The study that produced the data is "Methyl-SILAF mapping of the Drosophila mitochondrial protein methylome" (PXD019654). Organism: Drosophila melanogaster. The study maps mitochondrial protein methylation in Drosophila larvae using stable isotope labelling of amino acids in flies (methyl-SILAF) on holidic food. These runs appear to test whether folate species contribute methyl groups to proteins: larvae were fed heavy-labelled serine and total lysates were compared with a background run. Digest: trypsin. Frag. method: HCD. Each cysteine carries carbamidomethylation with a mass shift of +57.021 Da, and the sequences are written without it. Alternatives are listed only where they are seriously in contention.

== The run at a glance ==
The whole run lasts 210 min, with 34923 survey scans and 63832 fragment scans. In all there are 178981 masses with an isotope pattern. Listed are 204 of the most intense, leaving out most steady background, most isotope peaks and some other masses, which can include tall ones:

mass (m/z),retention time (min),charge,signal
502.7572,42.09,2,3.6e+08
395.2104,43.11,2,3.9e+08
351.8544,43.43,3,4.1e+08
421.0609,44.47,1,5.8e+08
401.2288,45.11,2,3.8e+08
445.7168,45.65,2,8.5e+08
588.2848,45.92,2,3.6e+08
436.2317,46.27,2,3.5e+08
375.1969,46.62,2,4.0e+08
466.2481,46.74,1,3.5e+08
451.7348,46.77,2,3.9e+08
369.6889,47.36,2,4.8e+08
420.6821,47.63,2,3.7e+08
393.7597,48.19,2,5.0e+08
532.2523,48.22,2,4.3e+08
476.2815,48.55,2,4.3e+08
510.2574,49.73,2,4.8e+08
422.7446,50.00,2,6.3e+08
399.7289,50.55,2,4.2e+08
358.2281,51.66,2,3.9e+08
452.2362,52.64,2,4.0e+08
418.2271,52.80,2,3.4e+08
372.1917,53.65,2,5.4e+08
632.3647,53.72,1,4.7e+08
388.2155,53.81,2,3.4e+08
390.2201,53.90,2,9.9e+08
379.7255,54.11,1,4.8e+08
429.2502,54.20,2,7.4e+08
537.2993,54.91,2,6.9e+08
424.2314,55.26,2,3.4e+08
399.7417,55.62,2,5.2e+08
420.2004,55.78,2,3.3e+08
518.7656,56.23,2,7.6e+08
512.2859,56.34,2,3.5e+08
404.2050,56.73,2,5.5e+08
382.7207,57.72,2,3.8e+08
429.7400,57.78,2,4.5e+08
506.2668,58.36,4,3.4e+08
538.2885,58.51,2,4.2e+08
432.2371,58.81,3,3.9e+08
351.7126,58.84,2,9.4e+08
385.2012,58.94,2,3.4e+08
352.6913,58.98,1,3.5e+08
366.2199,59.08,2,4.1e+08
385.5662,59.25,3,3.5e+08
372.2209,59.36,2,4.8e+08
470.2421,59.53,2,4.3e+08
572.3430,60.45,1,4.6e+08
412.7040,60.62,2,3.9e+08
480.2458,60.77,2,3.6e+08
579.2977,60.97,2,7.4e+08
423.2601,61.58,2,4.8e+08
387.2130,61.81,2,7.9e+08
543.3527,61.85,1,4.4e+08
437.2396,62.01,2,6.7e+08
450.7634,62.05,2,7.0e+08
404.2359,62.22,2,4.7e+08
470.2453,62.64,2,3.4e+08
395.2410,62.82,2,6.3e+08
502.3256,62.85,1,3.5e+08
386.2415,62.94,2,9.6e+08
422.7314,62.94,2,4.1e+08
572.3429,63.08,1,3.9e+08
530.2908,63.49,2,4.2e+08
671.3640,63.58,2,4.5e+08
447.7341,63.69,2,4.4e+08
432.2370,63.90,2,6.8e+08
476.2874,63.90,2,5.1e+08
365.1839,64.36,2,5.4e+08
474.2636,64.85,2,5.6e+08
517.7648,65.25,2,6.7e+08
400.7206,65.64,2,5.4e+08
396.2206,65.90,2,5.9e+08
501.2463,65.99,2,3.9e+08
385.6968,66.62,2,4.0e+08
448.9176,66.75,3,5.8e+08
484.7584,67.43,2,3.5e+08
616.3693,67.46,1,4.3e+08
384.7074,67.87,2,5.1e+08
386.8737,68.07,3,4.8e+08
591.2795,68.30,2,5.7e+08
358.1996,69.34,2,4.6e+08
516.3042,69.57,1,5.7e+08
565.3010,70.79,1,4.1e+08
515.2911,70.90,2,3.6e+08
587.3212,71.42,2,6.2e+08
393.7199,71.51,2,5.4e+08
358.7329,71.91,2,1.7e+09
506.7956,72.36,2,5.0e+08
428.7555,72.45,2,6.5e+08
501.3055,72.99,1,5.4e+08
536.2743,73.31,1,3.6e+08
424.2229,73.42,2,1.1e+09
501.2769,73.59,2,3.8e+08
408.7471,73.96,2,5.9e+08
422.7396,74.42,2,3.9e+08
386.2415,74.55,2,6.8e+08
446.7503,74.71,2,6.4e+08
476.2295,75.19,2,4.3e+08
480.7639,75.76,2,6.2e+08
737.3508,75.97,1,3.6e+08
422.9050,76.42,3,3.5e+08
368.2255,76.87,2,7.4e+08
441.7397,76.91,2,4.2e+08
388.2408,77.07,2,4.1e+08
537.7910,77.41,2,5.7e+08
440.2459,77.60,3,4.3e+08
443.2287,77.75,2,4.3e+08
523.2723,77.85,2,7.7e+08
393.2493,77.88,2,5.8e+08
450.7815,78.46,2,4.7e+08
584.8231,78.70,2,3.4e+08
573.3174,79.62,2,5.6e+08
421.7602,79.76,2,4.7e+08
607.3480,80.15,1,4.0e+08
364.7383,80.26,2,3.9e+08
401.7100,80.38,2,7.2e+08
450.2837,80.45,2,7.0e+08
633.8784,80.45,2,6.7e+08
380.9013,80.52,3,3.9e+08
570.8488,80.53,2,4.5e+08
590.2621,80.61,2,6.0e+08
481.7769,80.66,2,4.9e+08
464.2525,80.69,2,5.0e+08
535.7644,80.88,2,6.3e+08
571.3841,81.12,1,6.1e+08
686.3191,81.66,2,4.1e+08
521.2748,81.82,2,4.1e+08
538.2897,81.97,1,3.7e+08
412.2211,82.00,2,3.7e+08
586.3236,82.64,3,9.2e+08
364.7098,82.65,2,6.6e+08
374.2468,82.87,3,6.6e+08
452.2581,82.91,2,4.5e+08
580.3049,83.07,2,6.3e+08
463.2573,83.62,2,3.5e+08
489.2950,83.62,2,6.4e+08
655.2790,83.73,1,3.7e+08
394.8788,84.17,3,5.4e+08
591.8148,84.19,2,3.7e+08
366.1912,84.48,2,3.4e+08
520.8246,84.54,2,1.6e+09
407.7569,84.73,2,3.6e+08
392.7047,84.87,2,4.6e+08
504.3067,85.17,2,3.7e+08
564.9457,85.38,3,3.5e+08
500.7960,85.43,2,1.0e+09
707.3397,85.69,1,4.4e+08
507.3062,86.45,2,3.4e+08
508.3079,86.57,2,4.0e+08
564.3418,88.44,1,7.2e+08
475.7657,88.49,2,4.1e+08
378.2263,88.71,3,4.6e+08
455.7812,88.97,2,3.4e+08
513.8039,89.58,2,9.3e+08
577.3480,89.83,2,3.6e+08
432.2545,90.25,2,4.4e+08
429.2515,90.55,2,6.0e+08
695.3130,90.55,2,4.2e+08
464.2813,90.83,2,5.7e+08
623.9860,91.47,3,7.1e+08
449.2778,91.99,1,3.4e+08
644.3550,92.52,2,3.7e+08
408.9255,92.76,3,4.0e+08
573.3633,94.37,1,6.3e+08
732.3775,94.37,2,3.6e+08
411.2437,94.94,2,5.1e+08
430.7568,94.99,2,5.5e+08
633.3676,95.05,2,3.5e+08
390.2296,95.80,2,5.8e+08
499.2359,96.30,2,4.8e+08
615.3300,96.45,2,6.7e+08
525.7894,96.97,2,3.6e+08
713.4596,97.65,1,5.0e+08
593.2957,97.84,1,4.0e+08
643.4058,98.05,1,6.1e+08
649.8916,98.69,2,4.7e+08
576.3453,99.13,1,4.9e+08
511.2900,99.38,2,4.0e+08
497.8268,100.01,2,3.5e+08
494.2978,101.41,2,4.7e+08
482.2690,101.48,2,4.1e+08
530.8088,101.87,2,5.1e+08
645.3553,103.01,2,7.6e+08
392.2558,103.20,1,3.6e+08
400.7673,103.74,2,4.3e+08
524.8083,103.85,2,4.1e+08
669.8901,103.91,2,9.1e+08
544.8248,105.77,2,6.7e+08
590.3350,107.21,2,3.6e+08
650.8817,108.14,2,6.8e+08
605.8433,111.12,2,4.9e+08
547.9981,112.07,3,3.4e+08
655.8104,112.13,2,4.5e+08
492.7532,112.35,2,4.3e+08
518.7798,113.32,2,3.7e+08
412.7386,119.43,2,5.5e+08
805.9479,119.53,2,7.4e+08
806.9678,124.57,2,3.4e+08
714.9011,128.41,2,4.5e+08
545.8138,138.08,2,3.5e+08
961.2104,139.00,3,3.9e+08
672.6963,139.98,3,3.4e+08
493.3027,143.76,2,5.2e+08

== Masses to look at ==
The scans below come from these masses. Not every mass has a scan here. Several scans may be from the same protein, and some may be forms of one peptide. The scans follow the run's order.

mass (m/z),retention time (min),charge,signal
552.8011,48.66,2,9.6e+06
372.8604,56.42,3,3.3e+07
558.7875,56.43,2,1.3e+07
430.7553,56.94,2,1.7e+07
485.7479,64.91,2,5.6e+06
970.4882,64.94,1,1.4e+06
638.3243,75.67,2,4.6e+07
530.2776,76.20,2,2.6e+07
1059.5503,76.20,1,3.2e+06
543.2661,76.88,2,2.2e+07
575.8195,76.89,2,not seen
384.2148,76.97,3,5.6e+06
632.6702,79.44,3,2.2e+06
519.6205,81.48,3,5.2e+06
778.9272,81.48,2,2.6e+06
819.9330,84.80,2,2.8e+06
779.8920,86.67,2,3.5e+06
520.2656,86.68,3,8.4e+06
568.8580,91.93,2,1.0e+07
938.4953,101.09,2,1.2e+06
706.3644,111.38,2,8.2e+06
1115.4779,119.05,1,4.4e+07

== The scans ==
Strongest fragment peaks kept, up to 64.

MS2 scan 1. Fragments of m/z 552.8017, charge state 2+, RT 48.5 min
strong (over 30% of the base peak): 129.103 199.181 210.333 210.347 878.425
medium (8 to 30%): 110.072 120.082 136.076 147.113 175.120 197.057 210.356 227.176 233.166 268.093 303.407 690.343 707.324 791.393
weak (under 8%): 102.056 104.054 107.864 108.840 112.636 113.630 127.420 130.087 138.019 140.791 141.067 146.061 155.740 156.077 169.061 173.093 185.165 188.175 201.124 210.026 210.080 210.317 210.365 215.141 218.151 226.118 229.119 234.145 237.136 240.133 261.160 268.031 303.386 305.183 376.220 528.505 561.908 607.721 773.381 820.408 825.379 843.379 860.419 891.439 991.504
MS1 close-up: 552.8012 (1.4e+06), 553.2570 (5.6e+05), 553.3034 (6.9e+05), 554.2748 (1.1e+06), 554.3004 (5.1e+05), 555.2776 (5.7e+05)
Call: LISTGQEAASK
Estimated confidence: high, 99%
Protein: Leucine-rich PPR motif-containing protein, mitochondrial (bsf, Q9VJ86)
Explained peaks: y1 147.113, y2 234.145, y3 305.183, y4 376.220, y7 690.343, y8 791.393, y9 878.425, y10 991.504, b2 227.176, y1-H2O 129.103, y1-NH3 130.087, y8-H2O 773.381, y9-H2O 860.419, a2 199.181, IS internal 201.124, immonium E 102.056

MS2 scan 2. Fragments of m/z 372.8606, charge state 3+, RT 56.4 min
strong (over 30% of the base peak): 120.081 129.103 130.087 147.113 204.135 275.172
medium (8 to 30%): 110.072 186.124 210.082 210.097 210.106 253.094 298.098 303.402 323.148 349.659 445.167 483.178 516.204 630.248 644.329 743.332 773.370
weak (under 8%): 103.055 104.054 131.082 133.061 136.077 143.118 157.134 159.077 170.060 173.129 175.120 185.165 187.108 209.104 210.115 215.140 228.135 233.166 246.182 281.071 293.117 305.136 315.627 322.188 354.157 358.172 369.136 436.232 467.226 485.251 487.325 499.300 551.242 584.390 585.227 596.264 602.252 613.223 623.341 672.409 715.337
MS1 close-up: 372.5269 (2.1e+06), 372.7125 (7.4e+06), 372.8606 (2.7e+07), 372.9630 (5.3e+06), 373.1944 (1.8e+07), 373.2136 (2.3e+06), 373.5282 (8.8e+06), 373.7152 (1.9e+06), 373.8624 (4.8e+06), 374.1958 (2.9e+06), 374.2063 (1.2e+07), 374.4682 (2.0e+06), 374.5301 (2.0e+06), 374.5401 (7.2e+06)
Call: FCHANIVAGK
Estimated confidence: high, 99%
Protein: Leucine-rich PPR motif-containing protein, mitochondrial (bsf, Q9VJ86)
Explained peaks: y1 147.113, y2 204.135, y3 275.172, y5 487.325, y7 672.409, y9++ 485.251, b3 445.167, b4 516.204, b5 630.248, b5++ 315.627, b6 743.332, y1-H2O 129.103, y1-NH3 130.087, y2-H2O 186.124, y2-NH3 187.108, b5-NH3 613.223, a5 602.252, a6 715.337, HA internal 209.104, NI internal 228.135, CH internal 298.098, HAN internal 323.148, CHA internal 369.136, HANI internal 436.232, CHAN internal 483.178, immonium H 110.072, immonium F 120.081

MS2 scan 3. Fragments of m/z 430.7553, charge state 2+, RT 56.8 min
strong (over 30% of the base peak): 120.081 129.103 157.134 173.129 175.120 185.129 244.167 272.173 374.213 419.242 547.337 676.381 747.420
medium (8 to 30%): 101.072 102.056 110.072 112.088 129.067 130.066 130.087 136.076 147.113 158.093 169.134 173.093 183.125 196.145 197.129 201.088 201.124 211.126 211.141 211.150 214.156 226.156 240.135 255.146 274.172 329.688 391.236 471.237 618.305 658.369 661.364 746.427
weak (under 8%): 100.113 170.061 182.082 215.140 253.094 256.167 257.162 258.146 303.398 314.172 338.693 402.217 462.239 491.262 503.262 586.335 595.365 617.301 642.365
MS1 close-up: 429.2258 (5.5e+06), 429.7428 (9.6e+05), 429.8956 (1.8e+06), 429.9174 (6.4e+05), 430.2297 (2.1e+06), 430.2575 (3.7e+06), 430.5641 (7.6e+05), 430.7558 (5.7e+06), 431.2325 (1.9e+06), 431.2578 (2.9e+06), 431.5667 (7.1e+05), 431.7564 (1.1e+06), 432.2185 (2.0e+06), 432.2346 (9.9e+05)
Call: LAEKFPR
Estimated confidence: high, 99%
Protein: Leucine-rich PPR motif-containing protein, mitochondrial (bsf, Q9VJ86)
Explained peaks: y1 175.120, y2 272.173, y3 419.242, y4 547.337, y4++ 274.172, y5 676.381, y5++ 338.693, y6 747.420, y6++ 374.213, b2 185.129, b3 314.172, y1-NH3 158.093, y2-NH3 255.146, y3-NH3 402.217, y5-H2O 658.369, y5-H2O++ 329.688, a2 157.134, AE-CO internal 173.093, AE internal 201.088, EK-H2O internal 240.135, EK internal 258.146, immonium E 102.056, immonium R-NH3 112.088, immonium F 120.081

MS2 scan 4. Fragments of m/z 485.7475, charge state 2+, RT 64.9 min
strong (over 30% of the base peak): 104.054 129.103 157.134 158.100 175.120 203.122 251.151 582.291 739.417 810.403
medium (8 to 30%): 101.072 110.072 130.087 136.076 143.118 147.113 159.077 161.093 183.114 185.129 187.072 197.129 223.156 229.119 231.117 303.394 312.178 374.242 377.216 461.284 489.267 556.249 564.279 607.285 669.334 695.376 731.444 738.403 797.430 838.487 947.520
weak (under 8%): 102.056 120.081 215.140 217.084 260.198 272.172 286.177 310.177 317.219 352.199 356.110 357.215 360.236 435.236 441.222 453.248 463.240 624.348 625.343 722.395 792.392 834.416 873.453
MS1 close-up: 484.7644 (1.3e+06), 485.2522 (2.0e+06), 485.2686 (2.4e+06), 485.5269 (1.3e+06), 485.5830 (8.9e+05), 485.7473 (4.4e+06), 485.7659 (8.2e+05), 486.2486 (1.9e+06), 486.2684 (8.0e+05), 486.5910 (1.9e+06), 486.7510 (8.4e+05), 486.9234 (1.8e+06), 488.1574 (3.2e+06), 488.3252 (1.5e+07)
Call: HLTTEIDAA
Estimated confidence: high, 99%
Protein: Leucine-rich PPR motif-containing protein, mitochondrial (bsf, Q9VJ86)
Explained peaks: y2 161.093, b2 251.151, b3 352.199, b4 453.248, b5 582.291, b6 695.376, b7 810.403, b8++ 441.222, b4-H2O 435.236, b5-H2O 564.279, b7-H2O 792.392, a2 223.156, immonium E 102.056, immonium H 110.072

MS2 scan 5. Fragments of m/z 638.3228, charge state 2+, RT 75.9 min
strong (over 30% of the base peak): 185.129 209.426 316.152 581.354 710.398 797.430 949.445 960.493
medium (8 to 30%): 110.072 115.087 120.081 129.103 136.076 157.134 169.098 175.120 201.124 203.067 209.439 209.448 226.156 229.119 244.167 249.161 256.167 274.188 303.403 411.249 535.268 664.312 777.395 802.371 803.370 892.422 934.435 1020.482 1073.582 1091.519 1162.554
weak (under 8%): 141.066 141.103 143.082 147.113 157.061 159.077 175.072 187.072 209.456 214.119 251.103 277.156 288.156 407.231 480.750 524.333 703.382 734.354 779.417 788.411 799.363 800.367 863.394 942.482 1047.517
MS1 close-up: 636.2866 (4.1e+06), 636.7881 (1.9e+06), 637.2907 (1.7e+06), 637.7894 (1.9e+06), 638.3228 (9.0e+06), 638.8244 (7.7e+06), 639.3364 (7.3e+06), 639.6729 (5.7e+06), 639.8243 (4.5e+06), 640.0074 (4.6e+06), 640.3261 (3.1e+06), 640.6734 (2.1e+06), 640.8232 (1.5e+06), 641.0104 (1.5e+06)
Call: IAAAGDLETMQR
Estimated confidence: high, 99%
Protein: Leucine-rich PPR motif-containing protein, mitochondrial (bsf, Q9VJ86)
Explained peaks: y1 175.120, y4 535.268, y5 664.312, y6 777.395, y7 892.422, y8 949.445, y9 1020.482, y10 1091.519, y11 1162.554, b2 185.129, b3 256.167, a2 157.134, AAA internal 214.119

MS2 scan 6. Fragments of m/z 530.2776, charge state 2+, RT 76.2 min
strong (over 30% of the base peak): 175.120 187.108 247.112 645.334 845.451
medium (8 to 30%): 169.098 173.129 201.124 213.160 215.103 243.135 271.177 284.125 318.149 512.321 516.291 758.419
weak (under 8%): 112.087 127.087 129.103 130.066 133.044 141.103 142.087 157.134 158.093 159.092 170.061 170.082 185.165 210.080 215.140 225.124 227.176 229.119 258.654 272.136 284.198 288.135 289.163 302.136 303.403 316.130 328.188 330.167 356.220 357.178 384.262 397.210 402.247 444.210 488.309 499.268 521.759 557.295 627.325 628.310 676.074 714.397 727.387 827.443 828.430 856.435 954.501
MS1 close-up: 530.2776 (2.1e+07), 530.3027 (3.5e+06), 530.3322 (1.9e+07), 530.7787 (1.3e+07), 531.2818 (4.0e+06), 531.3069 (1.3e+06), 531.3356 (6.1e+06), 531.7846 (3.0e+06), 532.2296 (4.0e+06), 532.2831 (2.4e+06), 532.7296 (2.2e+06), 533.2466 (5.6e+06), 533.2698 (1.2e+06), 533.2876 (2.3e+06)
Call: DVSLENINR
Estimated confidence: high, 99%
Protein: Leucine-rich PPR motif-containing protein, mitochondrial (bsf, Q9VJ86)
Explained peaks: y1 175.120, y2 289.163, y3 402.247, y4 516.291, y5 645.334, y6 758.419, y7 845.451, b2 215.103, b3 302.136, y1-NH3 158.093, y2-NH3 272.136, y4-NH3 499.268, y5-H2O 627.325, y5-NH3 628.310, y7-H2O 827.443, y7-NH3 828.430, b3-H2O 284.125, b4-H2O 397.210, a2 187.108, prec-NH3++ 521.759, SL-CO internal 173.129, SL internal 201.124, LE-CO internal 215.140, LE-H2O internal 225.124, LE internal 243.135, SLE internal 330.167, LEN internal 357.178, SLEN internal 444.210, immonium R-NH3 112.087

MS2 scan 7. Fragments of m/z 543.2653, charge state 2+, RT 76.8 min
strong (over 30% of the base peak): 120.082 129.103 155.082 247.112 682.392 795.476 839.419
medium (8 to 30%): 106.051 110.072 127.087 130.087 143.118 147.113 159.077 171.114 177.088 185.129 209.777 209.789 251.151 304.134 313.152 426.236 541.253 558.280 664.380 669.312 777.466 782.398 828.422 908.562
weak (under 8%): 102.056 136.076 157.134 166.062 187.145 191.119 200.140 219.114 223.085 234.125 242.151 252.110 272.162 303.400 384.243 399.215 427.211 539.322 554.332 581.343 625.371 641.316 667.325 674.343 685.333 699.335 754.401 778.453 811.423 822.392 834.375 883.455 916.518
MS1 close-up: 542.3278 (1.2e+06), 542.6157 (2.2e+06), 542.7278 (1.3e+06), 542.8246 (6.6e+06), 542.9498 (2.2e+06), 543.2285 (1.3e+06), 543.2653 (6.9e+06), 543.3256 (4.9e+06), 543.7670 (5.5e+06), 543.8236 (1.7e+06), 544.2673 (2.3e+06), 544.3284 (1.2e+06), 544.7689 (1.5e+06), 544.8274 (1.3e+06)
Call: FAAHNQLGPM
Estimated confidence: high, 99%
Protein: Leucine-rich PPR motif-containing protein, mitochondrial (bsf, Q9VJ86)
Explained peaks: y2 247.112, y3 304.134, b2 219.114, b4 427.211, b5 541.253, b6 669.312, b7 782.398, b8 839.419, b8-NH3 822.392, a2 191.119, a4 399.215, a6 641.316, a7 754.401, a8 811.423, immonium H 110.072, immonium F 120.082

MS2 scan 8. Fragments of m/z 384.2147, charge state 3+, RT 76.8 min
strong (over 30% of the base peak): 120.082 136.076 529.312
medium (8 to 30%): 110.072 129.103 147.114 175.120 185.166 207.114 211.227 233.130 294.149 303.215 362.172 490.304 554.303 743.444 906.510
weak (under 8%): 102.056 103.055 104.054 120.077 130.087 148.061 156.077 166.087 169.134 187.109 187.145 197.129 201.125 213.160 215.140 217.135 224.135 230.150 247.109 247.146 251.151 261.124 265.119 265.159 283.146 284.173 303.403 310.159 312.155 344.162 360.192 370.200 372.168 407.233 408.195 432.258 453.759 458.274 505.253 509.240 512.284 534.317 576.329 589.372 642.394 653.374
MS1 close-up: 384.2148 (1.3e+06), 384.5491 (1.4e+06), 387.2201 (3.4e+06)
Call: FPYTIPEKR
Estimated confidence: high, 99%
Protein: Leucine-rich PPR motif-containing protein, mitochondrial (bsf, Q9VJ86)
Explained peaks: y1 175.120, y2 303.215, y3 432.258, y4 529.312, y4++ 265.159, y5 642.394, y6 743.444, y7 906.510, y7++ 453.759, b3 408.195, b4 509.240, y4-NH3 512.284, a2 217.135, TI-CO internal 187.145, TI-H2O internal 197.129, TI internal 215.140, PY-CO internal 233.130, YT-H2O internal 247.109, PY internal 261.124, YT internal 265.119, PYT-H2O internal 344.162, PYT internal 362.172, immonium E 102.056, immonium F 120.082, immonium Y 136.076

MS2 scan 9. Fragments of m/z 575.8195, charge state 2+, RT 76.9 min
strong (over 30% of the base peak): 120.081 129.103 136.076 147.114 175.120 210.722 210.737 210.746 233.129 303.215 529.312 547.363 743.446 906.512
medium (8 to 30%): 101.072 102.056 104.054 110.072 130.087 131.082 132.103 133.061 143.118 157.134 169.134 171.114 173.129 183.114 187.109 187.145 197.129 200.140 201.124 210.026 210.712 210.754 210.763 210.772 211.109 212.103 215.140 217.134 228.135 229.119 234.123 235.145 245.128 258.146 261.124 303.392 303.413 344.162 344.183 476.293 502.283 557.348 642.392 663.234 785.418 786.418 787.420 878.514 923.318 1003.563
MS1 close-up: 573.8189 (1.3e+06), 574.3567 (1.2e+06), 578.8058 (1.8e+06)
Same neutral mass as scan 8, in a different charge state and at about the same time. The peaks in common include that scan's y1, y2, y4, y5, y6 and y7.
Call: FPYTIPEKR
Estimated confidence: high, 99%
Protein: Leucine-rich PPR motif-containing protein, mitochondrial (bsf, Q9VJ86)
Explained peaks: y1 175.120, y2 303.215, y4 529.312, y5 642.392, y6 743.446, y7 906.512, y8 1003.563, y8++ 502.283, b2 245.128, a2 217.134, immonium E 102.056, immonium F 120.081, immonium Y 136.076

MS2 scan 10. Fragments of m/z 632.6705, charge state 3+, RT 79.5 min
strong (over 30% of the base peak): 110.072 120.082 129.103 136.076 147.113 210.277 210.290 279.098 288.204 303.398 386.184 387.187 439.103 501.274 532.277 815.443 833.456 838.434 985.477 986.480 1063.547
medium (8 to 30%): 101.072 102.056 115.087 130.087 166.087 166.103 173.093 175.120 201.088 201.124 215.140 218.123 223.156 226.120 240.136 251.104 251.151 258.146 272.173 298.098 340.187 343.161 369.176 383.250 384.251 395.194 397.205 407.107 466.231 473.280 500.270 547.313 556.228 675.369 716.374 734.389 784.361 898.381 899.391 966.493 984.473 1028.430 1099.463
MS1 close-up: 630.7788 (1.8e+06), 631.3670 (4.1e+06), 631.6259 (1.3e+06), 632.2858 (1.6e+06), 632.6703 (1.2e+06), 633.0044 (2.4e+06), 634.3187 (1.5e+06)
Call: EKHPELVPQYQSLAEK
Estimated confidence: high, 99%
Protein: Leucine-rich PPR motif-containing protein, mitochondrial (bsf, Q9VJ86)
Explained peaks: y1 147.113, y5 547.313, y6 675.369, y7 838.434, y8 966.493, y9 1063.547, y9++ 532.277, y13+++ 501.274, b2 258.146, b6 734.389, b7 833.456, y1-H2O 129.103, y1-NH3 130.087, b2-H2O 240.136, b6-H2O 716.374, b7-H2O 815.443, a1 102.056, PEL internal 340.187, immonium Q 101.072, immonium H 110.072, immonium Y 136.076

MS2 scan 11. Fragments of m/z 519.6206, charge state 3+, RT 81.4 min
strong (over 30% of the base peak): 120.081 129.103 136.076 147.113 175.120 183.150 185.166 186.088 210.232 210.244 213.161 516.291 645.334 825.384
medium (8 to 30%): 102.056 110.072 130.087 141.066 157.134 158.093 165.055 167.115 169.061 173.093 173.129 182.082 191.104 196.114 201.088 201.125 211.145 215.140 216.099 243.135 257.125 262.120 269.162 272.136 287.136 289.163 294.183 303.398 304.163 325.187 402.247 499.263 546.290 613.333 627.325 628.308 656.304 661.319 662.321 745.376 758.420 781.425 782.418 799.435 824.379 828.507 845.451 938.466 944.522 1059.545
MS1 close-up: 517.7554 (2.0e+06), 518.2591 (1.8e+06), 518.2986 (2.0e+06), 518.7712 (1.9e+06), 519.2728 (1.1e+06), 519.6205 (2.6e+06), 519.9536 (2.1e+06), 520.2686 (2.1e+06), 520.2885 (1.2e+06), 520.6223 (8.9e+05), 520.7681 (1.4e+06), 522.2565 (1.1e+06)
Compared with scan 6, this peptide measures about 497.30 Da heavier. The peaks in common include that scan's y1, y2, y3, y4, y5, y6 and y7. Shifted by that mass: that scan's b3 to 799.435 (b8 here).
Call: ANAIKDVSLENINR
Estimated confidence: high, 99%
Protein: Leucine-rich PPR motif-containing protein, mitochondrial (bsf, Q9VJ86)
Explained peaks: y1 175.120, y2 289.163, y3 402.247, y4 516.291, y5 645.334, y6 758.420, y7 845.451, y8 944.522, y9 1059.545, b2 186.088, b3 257.125, b6 613.333, b8 799.435, y2-NH3 272.136, y4-NH3 499.263, y5-H2O 627.325, y5-NH3 628.308, b2-NH3 169.061, b8-H2O 781.425, a2 158.093, immonium E 102.056

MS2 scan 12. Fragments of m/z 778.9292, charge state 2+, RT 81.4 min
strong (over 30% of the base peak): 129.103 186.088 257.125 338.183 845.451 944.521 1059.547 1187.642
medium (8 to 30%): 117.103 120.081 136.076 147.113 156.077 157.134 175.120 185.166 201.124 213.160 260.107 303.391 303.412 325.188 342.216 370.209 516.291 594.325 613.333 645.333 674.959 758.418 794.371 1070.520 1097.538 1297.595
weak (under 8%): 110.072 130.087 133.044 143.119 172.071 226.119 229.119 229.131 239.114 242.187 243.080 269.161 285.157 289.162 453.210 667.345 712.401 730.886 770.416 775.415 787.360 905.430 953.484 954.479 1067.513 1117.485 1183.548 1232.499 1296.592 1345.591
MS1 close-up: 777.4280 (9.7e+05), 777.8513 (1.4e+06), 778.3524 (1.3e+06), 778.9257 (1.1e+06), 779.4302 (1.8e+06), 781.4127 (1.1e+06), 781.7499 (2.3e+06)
Same neutral mass as scan 11, at another charge and at about the same time. Shared peaks include that scan's y1, y2, y4, y5, y6, y7, y8 and y9.
Call: ANAIKDVSLENINR
Estimated confidence: high, 99%
Protein: Leucine-rich PPR motif-containing protein, mitochondrial (bsf, Q9VJ86)
Explained peaks: y1 175.120, y2 289.162, y4 516.291, y5 645.333, y6 758.418, y7 845.451, y8 944.521, y9 1059.547, y10 1187.642, y10++ 594.325, b2 186.088, b3 257.125, b4 370.209, b6 613.333, b7 712.401, b3-H2O 239.114, a3 229.131, a4 342.216, prec-NH3++ 770.416, SL internal 201.124, IK internal 242.187

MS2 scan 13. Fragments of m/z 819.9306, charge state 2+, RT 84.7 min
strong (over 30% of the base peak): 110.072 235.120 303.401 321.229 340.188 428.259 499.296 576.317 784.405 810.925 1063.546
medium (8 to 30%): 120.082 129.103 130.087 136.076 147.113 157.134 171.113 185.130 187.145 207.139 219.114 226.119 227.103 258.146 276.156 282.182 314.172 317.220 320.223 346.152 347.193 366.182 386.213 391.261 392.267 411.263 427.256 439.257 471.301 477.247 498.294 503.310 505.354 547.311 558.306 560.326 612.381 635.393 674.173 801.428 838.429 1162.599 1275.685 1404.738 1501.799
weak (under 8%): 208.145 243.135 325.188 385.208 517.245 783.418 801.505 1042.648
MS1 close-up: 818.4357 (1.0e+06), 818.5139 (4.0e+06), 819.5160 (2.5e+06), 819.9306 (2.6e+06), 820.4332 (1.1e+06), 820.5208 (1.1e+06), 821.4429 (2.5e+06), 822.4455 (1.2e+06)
Relative to scan 10, the neutral mass is about 257.14 Da lighter. The peaks in common include that scan's y1, y5, y7 and y9. Shifted by that mass: that scan's b6 to 477.247 (b4 here), b7 to 576.317 (b5 here).
Call: HPELVPQYQSLAEK
Estimated confidence: high, 99%
Protein: Leucine-rich PPR motif-containing protein, mitochondrial (bsf, Q9VJ86)
Explained peaks: y1 147.113, y2 276.156, y3 347.193, y5 547.311, y7 838.429, y9 1063.546, y11 1275.685, y12 1404.738, y13 1501.799, b2 235.120, b4 477.247, b5 576.317, b7 801.428, y1-H2O 129.103, y1-NH3 130.087, y2-H2O 258.146, b3-H2O 346.152, b5-H2O 558.306, b7-H2O 783.418, b7-NH3 784.405, prec-H2O++ 810.925, LA-CO internal 157.134, LA internal 185.130, PQ internal 226.119, PE internal 227.103, EL internal 243.135, LAE internal 314.172, VPQ internal 325.188, PEL internal 340.188, PELV internal 439.257, PQYQ internal 517.245, immonium H 110.072, immonium Y 136.076

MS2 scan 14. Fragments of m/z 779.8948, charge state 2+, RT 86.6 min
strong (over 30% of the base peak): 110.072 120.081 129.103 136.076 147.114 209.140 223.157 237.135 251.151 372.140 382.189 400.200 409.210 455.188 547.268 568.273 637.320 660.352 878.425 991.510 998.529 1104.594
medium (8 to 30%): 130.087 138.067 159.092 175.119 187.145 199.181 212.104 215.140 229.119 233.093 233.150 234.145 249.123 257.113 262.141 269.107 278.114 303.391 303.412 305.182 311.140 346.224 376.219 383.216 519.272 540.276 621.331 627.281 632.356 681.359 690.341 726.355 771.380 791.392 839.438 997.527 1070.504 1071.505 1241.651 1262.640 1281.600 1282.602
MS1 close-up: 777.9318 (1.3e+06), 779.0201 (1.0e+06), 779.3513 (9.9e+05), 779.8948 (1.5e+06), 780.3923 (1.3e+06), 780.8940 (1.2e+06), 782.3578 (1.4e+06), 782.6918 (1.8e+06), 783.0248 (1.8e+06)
Relative to scan 1, the neutral mass is about 454.19 Da heavier. The peaks in common include that scan's y1, y2, y3, y4, y7, y8, y9 and y10. Moved by the same mass: scan 1's b2 to 681.359 (b5 here).
Call: WMHLISTGQEAASK
Estimated confidence: high, 99%
Protein: Leucine-rich PPR motif-containing protein, mitochondrial (bsf, Q9VJ86)
Explained peaks: y1 147.114, y2 234.145, y3 305.182, y4 376.219, y7 690.341, y8 791.392, y9 878.425, y10 991.510, y11 1104.594, y12 1241.651, y12++ 621.331, b3 455.188, b4 568.273, b5 681.359, y1-H2O 129.103, y1-NH3 130.087, a4 540.276, prec-NH3++ 771.380, MHL internal 382.189, immonium H 110.072, immonium W 159.092

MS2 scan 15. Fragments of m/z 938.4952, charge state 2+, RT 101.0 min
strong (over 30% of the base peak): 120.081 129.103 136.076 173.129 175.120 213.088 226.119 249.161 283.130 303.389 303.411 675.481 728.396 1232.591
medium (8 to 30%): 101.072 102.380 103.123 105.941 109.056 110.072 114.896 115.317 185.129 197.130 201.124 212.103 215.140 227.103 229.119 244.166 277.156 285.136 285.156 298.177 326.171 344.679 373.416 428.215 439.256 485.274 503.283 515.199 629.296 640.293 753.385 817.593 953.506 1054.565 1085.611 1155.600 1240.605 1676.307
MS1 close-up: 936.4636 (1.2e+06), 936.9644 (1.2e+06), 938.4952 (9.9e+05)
Call: unidentified

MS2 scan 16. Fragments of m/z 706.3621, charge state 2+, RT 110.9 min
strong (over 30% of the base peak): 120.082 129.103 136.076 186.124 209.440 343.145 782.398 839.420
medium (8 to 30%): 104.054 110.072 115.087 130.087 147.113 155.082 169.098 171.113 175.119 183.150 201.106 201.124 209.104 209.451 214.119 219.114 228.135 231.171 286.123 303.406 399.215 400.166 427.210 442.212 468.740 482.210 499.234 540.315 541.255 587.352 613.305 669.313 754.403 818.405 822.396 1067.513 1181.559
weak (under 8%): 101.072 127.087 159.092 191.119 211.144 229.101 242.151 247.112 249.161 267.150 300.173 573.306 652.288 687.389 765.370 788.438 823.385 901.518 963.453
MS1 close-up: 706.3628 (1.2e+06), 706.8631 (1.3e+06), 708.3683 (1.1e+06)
Against scan 7, this peptide measures about 326.19 Da heavier. Shared peaks include scan 7's b2, b4, b5, b6, b7 and b8. Shifted by that mass: that scan's y2 to 573.306 (y5 here).
Call: FAAHNQLGPMNVL
Estimated confidence: high, 99%
Protein: Leucine-rich PPR motif-containing protein, mitochondrial (bsf, Q9VJ86)
Explained peaks: y2 231.171, y5 573.306, b2 219.114, b4 427.210, b5 541.255, b6 669.313, b7 782.398, b8 839.420, b9++ 468.740, b10 1067.513, b11 1181.559, y6-NH3 613.305, b2-H2O 201.106, b6-NH3 652.288, b7-NH3 765.370, b8-NH3 822.396, a2 191.119, a4 399.215, a7 754.403, GPM internal 286.123, PMN internal 343.145, GPMN internal 400.166, PMNV internal 442.212, immonium Q 101.072, immonium M 104.054, immonium H 110.072, immonium F 120.082

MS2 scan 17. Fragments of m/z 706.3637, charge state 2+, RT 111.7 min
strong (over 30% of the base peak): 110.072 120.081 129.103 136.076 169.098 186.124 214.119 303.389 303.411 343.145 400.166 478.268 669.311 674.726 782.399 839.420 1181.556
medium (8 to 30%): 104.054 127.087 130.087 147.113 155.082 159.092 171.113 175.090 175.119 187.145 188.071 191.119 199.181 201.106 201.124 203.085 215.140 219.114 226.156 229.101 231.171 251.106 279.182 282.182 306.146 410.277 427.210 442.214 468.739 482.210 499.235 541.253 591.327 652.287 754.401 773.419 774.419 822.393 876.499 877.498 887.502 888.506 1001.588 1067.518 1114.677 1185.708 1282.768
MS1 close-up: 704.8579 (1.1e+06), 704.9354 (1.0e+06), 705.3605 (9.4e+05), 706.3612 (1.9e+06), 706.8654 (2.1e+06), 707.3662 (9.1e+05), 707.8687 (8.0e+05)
Same precursor as scan 16. Recurring here: that scan's b5, b6, b7, b8, b9++, b10, b11 and y2.
Call: FAAHNQLGPMNVL
Estimated confidence: high, 99%
Protein: Leucine-rich PPR motif-containing protein, mitochondrial (bsf, Q9VJ86)
Explained peaks: y2 231.171, b2 219.114, b4 427.210, b5 541.253, b6 669.311, b7 782.399, b8 839.420, b9++ 468.739, b10 1067.518, b11 1181.556, b6-NH3 652.287, b8-NH3 822.393, a2 191.119, a7 754.401, PMN internal 343.145, GPMN internal 400.166, PMNV internal 442.214, immonium M 104.054, immonium H 110.072, immonium F 120.081

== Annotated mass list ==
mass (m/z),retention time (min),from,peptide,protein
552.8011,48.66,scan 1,LISTGQEAASK,bsf
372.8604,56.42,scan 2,FCHANIVAGK,bsf
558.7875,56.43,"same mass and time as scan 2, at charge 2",FCHANIVAGK,bsf
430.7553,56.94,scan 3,LAEKFPR,bsf
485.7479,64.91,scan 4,HLTTEIDAA,bsf
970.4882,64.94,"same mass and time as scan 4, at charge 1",HLTTEIDAA,bsf
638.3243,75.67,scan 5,IAAAGDLETMQR,bsf
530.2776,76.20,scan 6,DVSLENINR,bsf
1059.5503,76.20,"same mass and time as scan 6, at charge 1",DVSLENINR,bsf
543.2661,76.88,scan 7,FAAHNQLGPM,bsf
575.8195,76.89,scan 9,FPYTIPEKR,bsf
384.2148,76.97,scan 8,FPYTIPEKR,bsf
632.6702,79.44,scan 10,EKHPELVPQYQSLAEK,bsf
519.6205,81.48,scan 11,ANAIKDVSLENINR,bsf
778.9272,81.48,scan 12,ANAIKDVSLENINR,bsf
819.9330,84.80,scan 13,HPELVPQYQSLAEK,bsf
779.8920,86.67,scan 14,WMHLISTGQEAASK,bsf
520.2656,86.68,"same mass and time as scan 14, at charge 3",WMHLISTGQEAASK,bsf
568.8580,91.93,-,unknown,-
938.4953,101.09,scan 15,unknown,-
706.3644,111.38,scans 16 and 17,FAAHNQLGPMNVL,bsf
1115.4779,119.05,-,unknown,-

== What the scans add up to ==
- Scans 1, 2, 3, 4, 5, 6, 7, 8, 9, 10, 11, 12, 13, 14, 16 and 17: 13 peptides of Leucine-rich PPR motif-containing protein, mitochondrial (bsf, Q9VJ86). These scans cover residues 1147-1158, 1177-1186, 1193-1201, 1210-1216, 1224-1266, 1339-1352 and 1369-1377 of its 1412 residues.